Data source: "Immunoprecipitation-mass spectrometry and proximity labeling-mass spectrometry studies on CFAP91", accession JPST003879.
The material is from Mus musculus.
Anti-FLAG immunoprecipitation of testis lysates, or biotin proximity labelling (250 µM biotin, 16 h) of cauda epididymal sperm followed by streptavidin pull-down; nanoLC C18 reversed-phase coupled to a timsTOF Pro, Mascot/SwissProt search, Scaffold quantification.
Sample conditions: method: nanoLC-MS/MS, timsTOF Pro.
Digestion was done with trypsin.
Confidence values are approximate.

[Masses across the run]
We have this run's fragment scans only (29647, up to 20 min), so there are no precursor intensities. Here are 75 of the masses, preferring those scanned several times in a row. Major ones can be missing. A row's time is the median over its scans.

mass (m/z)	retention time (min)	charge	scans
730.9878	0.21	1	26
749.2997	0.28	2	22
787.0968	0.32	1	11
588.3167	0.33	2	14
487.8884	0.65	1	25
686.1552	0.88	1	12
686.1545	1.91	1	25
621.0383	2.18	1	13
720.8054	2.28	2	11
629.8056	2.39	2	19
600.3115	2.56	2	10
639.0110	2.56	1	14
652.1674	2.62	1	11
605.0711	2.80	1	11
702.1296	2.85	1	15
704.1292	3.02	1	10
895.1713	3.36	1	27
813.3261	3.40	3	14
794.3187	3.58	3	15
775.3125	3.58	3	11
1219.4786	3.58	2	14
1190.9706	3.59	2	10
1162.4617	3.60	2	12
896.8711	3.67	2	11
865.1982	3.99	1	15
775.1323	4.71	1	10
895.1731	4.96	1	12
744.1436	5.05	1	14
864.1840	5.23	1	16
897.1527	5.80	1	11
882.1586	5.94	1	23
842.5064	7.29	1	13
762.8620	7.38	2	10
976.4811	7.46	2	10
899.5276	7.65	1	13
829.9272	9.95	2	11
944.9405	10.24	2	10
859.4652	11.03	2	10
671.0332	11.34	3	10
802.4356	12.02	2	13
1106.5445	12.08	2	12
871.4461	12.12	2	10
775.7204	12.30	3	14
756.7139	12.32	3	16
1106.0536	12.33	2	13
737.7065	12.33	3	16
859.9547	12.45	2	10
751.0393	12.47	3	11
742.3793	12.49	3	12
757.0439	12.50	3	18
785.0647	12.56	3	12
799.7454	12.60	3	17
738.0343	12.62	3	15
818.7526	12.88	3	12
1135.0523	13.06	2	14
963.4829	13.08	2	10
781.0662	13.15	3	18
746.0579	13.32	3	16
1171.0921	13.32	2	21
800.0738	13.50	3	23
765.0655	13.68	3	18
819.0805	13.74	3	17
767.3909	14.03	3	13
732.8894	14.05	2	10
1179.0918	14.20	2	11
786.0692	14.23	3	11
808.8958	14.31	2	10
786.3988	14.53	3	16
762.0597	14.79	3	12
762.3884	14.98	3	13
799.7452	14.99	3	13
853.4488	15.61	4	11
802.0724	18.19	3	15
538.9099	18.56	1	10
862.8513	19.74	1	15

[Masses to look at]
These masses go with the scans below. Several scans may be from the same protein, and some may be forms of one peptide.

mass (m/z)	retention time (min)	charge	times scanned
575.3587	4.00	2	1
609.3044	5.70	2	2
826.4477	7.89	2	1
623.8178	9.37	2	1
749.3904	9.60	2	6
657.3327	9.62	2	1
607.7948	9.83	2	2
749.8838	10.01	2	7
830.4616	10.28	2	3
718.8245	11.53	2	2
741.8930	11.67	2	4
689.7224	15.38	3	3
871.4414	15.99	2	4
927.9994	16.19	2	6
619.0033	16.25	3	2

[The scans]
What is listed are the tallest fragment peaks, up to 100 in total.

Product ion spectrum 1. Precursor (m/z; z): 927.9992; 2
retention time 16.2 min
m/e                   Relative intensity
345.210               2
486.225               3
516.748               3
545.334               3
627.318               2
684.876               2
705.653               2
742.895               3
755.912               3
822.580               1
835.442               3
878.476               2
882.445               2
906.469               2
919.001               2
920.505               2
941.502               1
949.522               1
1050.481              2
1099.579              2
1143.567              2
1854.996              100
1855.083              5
Peak labels:
- y3, 345.210
- b5, 486.225
- y5, 545.334
- y13^2, 742.895
- b14^2, 755.912
- a8, 878.476
- b8, 906.469
- parent-18^2, 919.001
- y9, 949.522
- parent, 1854.996
Proposed sequence: GEALDLLH[Carbamidomethyl]GSLFLSTPK, 20%; else [Carbamidomethyl]-GEALDLLHGSLFLSTPK, 15%
The peaks do not settle the modification site.

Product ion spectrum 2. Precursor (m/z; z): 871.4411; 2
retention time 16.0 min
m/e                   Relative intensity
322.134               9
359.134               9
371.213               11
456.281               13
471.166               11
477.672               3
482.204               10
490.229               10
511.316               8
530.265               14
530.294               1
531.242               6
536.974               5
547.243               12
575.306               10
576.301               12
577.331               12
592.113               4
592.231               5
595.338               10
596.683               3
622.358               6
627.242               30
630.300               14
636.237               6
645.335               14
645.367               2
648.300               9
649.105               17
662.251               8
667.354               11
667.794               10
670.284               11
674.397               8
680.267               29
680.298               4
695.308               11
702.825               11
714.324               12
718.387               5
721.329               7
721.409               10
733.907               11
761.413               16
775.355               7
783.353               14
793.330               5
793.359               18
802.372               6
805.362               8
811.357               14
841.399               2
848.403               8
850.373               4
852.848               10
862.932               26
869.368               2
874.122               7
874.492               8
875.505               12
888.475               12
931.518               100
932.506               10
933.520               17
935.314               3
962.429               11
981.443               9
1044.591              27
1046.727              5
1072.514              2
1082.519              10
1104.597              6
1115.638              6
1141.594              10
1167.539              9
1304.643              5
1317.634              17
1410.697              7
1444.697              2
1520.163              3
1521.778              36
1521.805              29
Peak labels:
- b3, 322.134
- internal-SW[Dioxidation]AI, 490.229
- y5, 575.306
- b5, 627.242
- y12^2, 667.354
- b6-18, 680.267
- y7, 761.413
- b7-18, 793.359
- b7, 811.357
- b8-18, 850.373
- parent-17^2, 862.932
- y8, 874.492
- y9, 931.518
- b9, 981.443
- y10, 1044.591
- y11, 1115.638
- b11, 1167.539
- y14, 1521.778
Proposed sequence: GYTSW[Dioxidation]AIGLSVTDLAR, 90%

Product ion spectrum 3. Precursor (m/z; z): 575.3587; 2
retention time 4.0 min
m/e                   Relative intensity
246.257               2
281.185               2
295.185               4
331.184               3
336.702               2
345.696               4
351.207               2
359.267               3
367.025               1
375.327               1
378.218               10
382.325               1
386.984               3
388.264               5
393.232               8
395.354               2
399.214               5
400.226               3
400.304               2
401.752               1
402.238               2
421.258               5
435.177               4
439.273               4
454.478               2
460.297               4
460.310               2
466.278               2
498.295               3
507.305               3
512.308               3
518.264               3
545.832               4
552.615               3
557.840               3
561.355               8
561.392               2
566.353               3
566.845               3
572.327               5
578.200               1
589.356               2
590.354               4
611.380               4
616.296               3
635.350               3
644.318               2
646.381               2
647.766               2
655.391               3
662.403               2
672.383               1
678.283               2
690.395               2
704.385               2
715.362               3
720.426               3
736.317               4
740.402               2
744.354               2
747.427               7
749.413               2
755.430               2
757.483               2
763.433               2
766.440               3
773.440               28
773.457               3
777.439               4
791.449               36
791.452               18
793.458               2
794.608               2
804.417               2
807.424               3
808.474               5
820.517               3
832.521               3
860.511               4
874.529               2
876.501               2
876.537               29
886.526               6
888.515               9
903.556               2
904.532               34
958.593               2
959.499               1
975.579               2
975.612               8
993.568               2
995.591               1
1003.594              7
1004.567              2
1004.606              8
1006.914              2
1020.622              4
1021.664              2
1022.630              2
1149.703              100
Peak labels:
- y5^2, 281.185
- b5^2, 295.185
- b6-18^2, 336.702
- y3, 359.267
- b3, 393.232
- y4, 460.310
- internal-PVTTL, 512.308
- y5, 561.355
- parent-18^2, 566.353
- parent-17^2, 566.845
- b5-17, 572.327
- b5, 589.356
- a6, 662.403
- b6-18, 672.383
- b6, 690.395
- y7, 757.483
- b7-18, 773.440
- b7, 791.452
- y8-18, 876.537
- b8-18, 886.526
- b8, 904.532
- y9-18, 975.612
- b9, 1003.594
- b9 iso1, 1004.606
- parent, 1149.703
Proposed sequence: RVHPVTTLVK, 99%

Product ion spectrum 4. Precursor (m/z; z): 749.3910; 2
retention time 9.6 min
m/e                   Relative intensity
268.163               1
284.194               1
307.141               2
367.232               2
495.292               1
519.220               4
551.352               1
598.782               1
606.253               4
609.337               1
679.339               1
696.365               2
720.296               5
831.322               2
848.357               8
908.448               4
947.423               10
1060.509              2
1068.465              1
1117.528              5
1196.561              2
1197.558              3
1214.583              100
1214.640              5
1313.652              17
Peak labels:
- internal-PGI, 268.163
- b3, 284.194
- y2, 307.141
- internal-IVPG, 367.232
- internal-PGIVQ, 495.292
- y4, 519.220
- b6, 551.352
- y11-18^2, 598.782
- y5, 606.253
- internal-PGIVQN, 609.337
- y6, 720.296
- y7-17, 831.322
- y7, 848.357
- y8, 947.423
- y9, 1060.509
- y10, 1117.528
- y11-18, 1196.561
- y11-17, 1197.558
- y11, 1214.583
- y12, 1313.652
Proposed sequence: AIVPGIVQNSPDC[Carbamidomethyl]K, 99%

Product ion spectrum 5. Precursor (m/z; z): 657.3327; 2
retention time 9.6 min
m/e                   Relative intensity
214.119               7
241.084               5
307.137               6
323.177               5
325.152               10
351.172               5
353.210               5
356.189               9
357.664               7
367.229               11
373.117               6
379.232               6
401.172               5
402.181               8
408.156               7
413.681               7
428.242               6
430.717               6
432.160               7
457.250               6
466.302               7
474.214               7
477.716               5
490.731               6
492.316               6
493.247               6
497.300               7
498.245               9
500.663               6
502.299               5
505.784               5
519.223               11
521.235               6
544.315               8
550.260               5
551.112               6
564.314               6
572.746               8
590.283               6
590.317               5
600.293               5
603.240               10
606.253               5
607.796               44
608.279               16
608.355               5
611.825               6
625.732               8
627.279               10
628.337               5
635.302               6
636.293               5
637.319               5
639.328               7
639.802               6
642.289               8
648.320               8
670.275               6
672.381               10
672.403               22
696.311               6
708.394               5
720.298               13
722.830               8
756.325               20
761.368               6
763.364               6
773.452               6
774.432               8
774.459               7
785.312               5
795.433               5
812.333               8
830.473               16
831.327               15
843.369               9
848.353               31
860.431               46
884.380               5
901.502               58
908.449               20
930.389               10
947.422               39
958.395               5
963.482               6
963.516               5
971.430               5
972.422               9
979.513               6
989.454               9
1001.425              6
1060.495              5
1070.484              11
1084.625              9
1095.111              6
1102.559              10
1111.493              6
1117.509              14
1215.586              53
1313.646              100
Relative to scan 4, this peptide measures about 184.12 Da lighter. The peaks in common include that scan's y4, y5, y6, y7, y8, y9 and y10. Shifted by that mass: scan 4's b6 to 367.229 (b4 here).
Peak labels:
- b4, 367.229
- internal-PDC[Carbamidomethyl], 373.117
- b5, 466.302
- y8^2, 474.214
- y4, 519.223
- y10-18^2, 550.260
- y5, 606.253
- y11^2, 607.796
- parent-18^2, 648.320
- b7, 708.394
- y6, 720.298
- b8, 795.433
- y7-17, 831.327
- y7, 848.353
- y8-17, 930.389
- y8, 947.422
- y9, 1060.495
- y10, 1117.509
- parent, 1313.646
Proposed sequence: VPGIVQNSPDC[Carbamidomethyl]K, 99%

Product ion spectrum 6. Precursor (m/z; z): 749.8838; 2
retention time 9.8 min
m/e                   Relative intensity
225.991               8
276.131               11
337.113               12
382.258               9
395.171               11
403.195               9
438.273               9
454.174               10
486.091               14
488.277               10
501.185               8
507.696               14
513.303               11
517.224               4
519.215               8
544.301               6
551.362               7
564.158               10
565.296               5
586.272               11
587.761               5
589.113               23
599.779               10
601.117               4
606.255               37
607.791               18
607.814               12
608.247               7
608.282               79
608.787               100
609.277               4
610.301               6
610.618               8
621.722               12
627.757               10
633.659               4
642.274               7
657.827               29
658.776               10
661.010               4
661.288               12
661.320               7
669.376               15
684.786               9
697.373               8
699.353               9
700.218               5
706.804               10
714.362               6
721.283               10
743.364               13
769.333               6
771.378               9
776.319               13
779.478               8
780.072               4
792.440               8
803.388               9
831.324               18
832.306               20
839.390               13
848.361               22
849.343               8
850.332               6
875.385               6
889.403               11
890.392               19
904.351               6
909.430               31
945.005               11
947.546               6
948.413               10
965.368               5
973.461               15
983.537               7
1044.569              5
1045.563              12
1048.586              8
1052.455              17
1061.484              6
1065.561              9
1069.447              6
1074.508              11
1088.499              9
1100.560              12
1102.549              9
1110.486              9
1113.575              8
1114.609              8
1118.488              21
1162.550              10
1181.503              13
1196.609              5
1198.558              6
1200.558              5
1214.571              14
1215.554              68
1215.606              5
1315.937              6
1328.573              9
Relative to scan 4, this peptide measures about 0.99 Da heavier. Shared peaks include that scan's b6, y4 and y5. Shifted by that mass: scan 4's y6 to 721.283, y7 to 849.343, y8 to 948.413, y9 to 1061.484, y11 to 1215.554.
Peak labels:
- b5, 438.273
- y4, 519.215
- b6, 551.362
- y11-17^2, 599.779
- y5, 606.255
- y11^2, 608.282
- y11^2 iso1, 608.787
- y12^2, 657.827
- y13^2, 714.362
- y6, 721.283
- y7-18, 831.324
- y7-17, 832.306
- y7, 849.343
- y8, 948.413
- y9, 1061.484
- y11-17, 1198.558
- y11, 1215.554
Proposed sequence: AIVPGIVQN[Deamidated]SPDC[Carbamidomethyl]K, 98%

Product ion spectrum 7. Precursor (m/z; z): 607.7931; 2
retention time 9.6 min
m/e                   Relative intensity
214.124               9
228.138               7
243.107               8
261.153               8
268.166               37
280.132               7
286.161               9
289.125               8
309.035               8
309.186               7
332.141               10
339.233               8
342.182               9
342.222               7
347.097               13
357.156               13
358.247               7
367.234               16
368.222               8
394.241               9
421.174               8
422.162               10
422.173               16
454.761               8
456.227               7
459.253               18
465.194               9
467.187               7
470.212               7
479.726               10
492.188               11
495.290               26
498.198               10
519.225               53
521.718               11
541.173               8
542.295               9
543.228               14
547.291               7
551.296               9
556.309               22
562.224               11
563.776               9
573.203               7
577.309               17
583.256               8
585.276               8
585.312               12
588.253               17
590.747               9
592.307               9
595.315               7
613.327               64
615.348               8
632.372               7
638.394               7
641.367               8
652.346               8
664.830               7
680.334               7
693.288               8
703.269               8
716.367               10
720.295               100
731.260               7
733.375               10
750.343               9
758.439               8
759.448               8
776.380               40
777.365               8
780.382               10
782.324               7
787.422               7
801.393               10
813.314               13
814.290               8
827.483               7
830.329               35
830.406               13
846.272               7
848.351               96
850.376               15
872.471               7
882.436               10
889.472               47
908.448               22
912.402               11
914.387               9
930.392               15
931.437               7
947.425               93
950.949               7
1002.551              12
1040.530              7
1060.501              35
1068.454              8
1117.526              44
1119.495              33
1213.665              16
Compared with scan 5, the neutral mass is about 99.08 Da lighter. The peaks in common include scan 5's y4, y6, y7, y8, y9 and y10.
Peak labels:
- internal-QN, 243.107
- b3, 268.166
- b4, 367.234
- y3, 422.173
- b5, 495.290
- y4, 519.225
- y5-18, 588.253
- b6-17, 592.307
- y6-17, 703.269
- y6, 720.295
- b8-17, 776.380
- y7, 848.351
- b9, 908.448
- y8-17, 930.392
- y8, 947.425
- y9, 1060.501
- y10, 1117.526
Proposed sequence: PGIVQNSPDC[Carbamidomethyl]K, 99%

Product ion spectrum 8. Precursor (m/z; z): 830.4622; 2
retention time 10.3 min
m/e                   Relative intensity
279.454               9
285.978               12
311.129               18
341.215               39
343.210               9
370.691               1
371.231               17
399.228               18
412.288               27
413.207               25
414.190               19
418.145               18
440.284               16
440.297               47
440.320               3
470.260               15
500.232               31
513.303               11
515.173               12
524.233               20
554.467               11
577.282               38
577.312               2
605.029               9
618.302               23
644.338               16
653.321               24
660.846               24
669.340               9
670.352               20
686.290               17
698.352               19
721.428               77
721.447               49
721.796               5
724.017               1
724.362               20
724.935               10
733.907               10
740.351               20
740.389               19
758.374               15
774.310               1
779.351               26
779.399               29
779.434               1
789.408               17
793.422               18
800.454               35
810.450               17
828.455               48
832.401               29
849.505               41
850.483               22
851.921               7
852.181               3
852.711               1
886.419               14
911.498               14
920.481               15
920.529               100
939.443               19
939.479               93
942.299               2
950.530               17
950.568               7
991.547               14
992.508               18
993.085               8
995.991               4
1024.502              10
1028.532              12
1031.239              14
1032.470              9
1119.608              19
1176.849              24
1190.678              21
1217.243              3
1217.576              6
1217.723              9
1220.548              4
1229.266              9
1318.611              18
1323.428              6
Peak labels:
- y3, 343.210
- a4, 371.231
- b4, 399.228
- b5, 470.260
- y7, 721.428
- b8, 740.389
- b9-18, 793.422
- y8, 849.505
- a10, 911.498
- y9, 920.529
- b10, 939.479
- y11, 1119.608
- y12, 1190.678
Proposed sequence: LADVAAQAAQPPALAPR, 90%

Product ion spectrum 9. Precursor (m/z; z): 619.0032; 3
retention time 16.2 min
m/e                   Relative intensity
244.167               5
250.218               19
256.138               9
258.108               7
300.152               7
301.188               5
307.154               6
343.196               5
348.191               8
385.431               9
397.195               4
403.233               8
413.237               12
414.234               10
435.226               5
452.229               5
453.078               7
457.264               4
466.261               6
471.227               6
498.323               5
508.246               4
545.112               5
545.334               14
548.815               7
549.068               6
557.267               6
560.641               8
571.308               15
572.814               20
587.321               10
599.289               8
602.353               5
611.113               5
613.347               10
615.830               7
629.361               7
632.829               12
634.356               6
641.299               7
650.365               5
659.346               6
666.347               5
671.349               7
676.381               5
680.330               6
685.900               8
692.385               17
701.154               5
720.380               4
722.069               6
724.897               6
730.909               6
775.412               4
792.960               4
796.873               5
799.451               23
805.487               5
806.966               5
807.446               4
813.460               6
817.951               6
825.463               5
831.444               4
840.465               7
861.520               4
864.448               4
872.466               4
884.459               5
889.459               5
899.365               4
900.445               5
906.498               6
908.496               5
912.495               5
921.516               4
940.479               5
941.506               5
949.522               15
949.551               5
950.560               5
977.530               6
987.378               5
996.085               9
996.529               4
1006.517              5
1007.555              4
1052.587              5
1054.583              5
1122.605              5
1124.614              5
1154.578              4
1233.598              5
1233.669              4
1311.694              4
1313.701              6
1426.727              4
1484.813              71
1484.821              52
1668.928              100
Peak labels:
- y2, 244.167
- b3, 258.108
- internal-SLF, 348.191
- internal-ALDL, 413.237
- y4-18, 414.234
- y9-18^2, 466.261
- y5, 545.334
- y12-18^2, 676.381
- y6, 692.385
- y14^2, 799.451
- y7, 805.487
- y9, 949.522
- y13, 1484.813
- y15, 1668.928
Proposed sequence: GEALDLLH[Carbamidomethyl]GSLFLSTPK, 55%; else GEALD[Carbamidomethyl]LLHGSLFLSTPK, 15%
The peaks do not settle the modification site.

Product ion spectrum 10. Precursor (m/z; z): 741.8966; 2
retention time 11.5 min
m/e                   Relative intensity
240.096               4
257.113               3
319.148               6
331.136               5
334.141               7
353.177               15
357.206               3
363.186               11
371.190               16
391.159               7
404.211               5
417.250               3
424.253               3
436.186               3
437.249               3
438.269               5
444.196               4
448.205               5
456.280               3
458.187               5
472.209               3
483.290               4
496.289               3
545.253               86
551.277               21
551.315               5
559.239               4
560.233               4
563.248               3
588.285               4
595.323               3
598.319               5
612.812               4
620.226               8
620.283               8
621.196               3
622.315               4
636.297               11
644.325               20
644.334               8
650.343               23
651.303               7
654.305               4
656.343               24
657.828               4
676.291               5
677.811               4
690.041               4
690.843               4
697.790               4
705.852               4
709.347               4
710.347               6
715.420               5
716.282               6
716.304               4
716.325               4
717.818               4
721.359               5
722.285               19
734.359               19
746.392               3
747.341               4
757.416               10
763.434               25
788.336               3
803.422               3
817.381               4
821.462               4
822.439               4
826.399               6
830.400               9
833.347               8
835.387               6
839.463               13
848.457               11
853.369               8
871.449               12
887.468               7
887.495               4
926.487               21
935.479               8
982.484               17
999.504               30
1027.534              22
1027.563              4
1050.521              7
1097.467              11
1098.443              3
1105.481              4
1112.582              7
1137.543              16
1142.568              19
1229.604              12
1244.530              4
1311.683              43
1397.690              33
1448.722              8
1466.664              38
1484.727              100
Peak labels:
- b2-18, 240.096
- b3-18, 353.177
- b3, 371.190
- internal-NLVP, 424.253
- y3, 448.205
- internal-QLIQ, 483.290
- y4, 545.253
- y5, 644.325
- b6-17, 709.347
- y6, 757.416
- b7-18, 821.462
- b7-17, 822.439
- b7, 839.463
- y7, 871.449
- y8-17, 982.484
- y8, 999.504
- y9, 1112.582
Proposed sequence: EQLIQNLVPE[Carbamidomethyl]DK, 40%; else EQLIQNLVPED[Carbamidomethyl]K, 30%
The peaks do not settle the modification site.

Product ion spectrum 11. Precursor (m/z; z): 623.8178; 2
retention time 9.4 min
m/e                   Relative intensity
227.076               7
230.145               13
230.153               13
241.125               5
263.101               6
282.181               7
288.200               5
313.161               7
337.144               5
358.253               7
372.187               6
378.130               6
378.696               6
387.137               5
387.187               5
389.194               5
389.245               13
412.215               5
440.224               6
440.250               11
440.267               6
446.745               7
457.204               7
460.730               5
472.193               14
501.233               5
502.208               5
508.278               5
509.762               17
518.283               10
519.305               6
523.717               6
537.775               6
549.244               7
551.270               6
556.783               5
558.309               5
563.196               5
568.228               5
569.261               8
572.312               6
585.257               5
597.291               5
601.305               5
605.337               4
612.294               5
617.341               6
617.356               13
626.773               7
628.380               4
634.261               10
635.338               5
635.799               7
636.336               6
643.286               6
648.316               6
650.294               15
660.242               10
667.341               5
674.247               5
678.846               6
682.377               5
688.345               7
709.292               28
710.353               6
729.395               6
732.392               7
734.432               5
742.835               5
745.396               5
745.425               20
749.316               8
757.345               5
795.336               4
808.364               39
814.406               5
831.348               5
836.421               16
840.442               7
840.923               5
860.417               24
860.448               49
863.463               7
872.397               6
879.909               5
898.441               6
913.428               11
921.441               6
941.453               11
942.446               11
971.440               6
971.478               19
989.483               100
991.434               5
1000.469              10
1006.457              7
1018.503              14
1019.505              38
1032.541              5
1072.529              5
Peak labels:
- a2, 230.153
- y2, 288.200
- b3, 387.187
- y3, 389.245
- b4, 502.208
- y4, 518.283
- y5, 617.356
- y6, 745.425
- y7, 860.448
- y8-18, 971.478
- y8, 989.483
- b9, 1072.529
Proposed sequence: [Carbamidomethyl]-SLEDQVETLR, 70%

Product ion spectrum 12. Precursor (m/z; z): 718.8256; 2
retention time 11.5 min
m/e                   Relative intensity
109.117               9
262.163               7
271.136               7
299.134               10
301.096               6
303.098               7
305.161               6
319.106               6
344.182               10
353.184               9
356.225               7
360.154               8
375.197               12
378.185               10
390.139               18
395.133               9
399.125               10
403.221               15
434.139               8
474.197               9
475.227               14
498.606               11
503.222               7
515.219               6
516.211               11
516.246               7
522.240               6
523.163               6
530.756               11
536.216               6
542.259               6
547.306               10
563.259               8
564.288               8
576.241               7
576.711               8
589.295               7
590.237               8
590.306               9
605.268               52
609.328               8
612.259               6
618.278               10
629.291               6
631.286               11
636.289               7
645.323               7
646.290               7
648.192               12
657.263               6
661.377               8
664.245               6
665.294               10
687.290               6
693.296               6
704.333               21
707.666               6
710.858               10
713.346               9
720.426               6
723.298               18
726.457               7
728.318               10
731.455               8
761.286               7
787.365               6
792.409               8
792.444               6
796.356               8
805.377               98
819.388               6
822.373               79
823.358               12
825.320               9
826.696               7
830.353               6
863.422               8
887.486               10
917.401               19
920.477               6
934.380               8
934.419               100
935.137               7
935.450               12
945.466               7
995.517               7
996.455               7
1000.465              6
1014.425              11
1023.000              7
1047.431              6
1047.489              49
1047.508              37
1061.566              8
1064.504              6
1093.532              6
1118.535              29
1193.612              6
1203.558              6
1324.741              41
Peak labels:
- b3-18, 301.096
- b3, 319.106
- b4, 390.139
- internal-C[Carbamidomethyl]ALE, 474.197
- a5, 475.227
- b5, 503.222
- y4, 605.268
- y10-17^2, 631.286
- y5, 704.333
- y6-18, 787.365
- y6, 805.377
- y7-17, 917.401
- y7, 934.419
- b9-18, 1000.465
- y8, 1047.508
- y9, 1118.535
Proposed sequence: ASC[Carbamidomethyl]ALETVWEDR, 99%

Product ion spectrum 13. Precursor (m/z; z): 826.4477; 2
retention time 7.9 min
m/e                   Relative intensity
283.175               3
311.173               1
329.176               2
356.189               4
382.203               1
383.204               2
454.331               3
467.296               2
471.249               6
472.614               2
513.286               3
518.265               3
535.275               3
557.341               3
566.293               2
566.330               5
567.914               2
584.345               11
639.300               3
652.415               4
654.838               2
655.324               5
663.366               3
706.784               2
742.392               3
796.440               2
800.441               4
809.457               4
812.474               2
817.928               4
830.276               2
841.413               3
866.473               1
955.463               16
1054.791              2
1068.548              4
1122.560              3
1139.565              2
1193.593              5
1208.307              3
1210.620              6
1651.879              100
Peak labels:
- b4-18, 311.173
- b4, 329.176
- y4, 518.265
- b7-18, 566.330
- y5, 655.324
- parent-17^2, 817.928
- y7, 841.413
- y8, 955.463
- y9, 1068.548
- y10-17, 1122.560
- y11-17, 1193.593
- y11, 1210.620
- parent, 1651.879
Proposed sequence: LGGTIAAINSVHQNTR, 90%

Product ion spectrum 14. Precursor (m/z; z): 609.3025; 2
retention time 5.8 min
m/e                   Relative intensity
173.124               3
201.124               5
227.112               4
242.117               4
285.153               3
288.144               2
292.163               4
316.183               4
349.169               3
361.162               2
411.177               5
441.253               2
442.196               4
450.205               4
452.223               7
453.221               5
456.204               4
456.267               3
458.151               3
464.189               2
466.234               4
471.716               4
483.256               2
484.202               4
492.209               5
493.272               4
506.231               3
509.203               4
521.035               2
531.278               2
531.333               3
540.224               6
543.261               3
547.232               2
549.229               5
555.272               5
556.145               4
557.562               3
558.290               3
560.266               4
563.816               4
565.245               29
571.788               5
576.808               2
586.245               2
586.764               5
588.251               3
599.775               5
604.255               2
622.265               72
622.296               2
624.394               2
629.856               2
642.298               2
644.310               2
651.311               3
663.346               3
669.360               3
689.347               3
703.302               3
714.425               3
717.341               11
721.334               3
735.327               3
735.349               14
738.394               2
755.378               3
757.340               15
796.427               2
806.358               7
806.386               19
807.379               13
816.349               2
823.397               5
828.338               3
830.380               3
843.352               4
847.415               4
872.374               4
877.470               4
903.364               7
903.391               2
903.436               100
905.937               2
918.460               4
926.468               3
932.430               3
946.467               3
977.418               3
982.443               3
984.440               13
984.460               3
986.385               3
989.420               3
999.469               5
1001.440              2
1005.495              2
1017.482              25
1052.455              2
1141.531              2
Peak labels:
- b2, 201.124
- y3, 349.169
- y9^2, 452.223
- b5, 483.256
- y5-18, 547.232
- internal-PAIGTD, 555.272
- y5, 565.245
- y6-18, 604.255
- y6, 622.265
- y7-18, 717.341
- y7, 735.349
- y8, 806.386
- y9, 903.436
- y10-18, 999.469
- y10, 1017.482
Proposed sequence: SLNPAIGTDSDK, 99%

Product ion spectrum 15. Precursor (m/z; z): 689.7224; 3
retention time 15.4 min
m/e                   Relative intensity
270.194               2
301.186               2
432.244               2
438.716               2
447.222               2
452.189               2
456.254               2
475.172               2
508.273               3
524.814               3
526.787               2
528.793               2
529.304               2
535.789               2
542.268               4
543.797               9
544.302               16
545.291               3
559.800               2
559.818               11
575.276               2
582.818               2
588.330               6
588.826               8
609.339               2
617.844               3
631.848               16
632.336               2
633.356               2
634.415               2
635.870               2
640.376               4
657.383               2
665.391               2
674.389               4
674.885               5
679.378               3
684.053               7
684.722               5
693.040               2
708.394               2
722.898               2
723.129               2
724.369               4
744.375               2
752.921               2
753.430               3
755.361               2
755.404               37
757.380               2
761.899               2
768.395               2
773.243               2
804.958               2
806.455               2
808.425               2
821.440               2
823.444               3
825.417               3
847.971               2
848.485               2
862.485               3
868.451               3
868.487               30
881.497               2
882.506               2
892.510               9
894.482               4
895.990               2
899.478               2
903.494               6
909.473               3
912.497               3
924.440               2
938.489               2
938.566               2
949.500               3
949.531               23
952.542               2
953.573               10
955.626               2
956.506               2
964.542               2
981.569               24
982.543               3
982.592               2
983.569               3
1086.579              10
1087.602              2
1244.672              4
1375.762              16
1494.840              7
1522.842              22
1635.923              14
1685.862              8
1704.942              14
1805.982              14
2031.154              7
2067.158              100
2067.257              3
Peak labels:
- b2, 270.194
- y4, 432.244
- b4, 456.254
- y10^2, 543.797
- b10^2, 559.818
- b11^2, 588.330
- b12^2, 631.848
- b6, 640.376
- y6-18, 674.389
- b13-18^2, 679.378
- parent-17^3, 684.053
- b14-18^2, 752.921
- b7, 755.404
- y15^2, 806.455
- b8, 868.487
- y8, 892.510
- y17^2, 899.478
- b17-18^2, 903.494
- b17^2, 912.497
- y9, 949.531
- a9, 953.573
- b9-17, 964.542
- b9, 981.569
- y10, 1086.579
- b12-18, 1244.672
- b13, 1375.762
- a14, 1494.840
- b14, 1522.842
- b15, 1635.923
- b16-18, 1704.942
- b17-18, 1805.982
- parent, 2067.158
Proposed sequence: LRGEALDLLHGSLFLSTPK, 99%

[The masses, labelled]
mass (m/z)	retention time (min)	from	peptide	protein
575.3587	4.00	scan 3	RVHPVTTLVK	Ldhc
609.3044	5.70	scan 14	SLNPAIGTDSDK	Ldhc
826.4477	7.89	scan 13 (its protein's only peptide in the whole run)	LGGTIAAINSVHQNTR	Glt8d1 (rests on one peptide)
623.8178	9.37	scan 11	[Carbamidomethyl]-SLEDQVETLR (uncertain)	Prkcsh, if the peptide is right
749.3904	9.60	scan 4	AIVPGIVQNSPDC[Carbamidomethyl]K	Ldhc
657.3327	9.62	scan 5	VPGIVQNSPDC[Carbamidomethyl]K	Ldhc
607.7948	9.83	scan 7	PGIVQNSPDC[Carbamidomethyl]K	Ldhc
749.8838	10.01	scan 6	AIVPGIVQN[Deamidated]SPDC[Carbamidomethyl]K	Ldhc
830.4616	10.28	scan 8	LADVAAQAAQPPALAPR	Eef1d (or a close relative)
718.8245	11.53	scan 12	ASC[Carbamidomethyl]ALETVWEDR	Eef1d (or a close relative)
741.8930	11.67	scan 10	EQLIQNLVPE[Carbamidomethyl]DK (only a guess)	Ldhc, if the peptide is right
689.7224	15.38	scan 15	LRGEALDLLHGSLFLSTPK	Ldhc
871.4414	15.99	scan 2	GYTSW[Dioxidation]AIGLSVTDLAR	Ldhc
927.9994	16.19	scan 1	GEALDLLH[Carbamidomethyl]GSLFLSTPK (only a guess)	Ldhc, if the peptide is right
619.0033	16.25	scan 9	GEALDLLH[Carbamidomethyl]GSLFLSTPK (uncertain)	Ldhc, if the peptide is right

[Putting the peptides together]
- Scans 2, 3, 4, 5, 6, 7, 14 and 15: 7 peptides of L-lactate dehydrogenase C chain (Ldhc, P00342). These scans cover residues 58-76, 119-132, 213-224, 246-261 and 269-278 of its 332 residues. Scans 1, 9 and 10 may belong here too.
- Scans 8 and 12: 2 peptides of Isoform 3 of Elongation factor 1-delta (Eef1d, P57776-3). These scans cover residues 6-17 and 140-156 of its 660 residues. Each could also come from a close relative.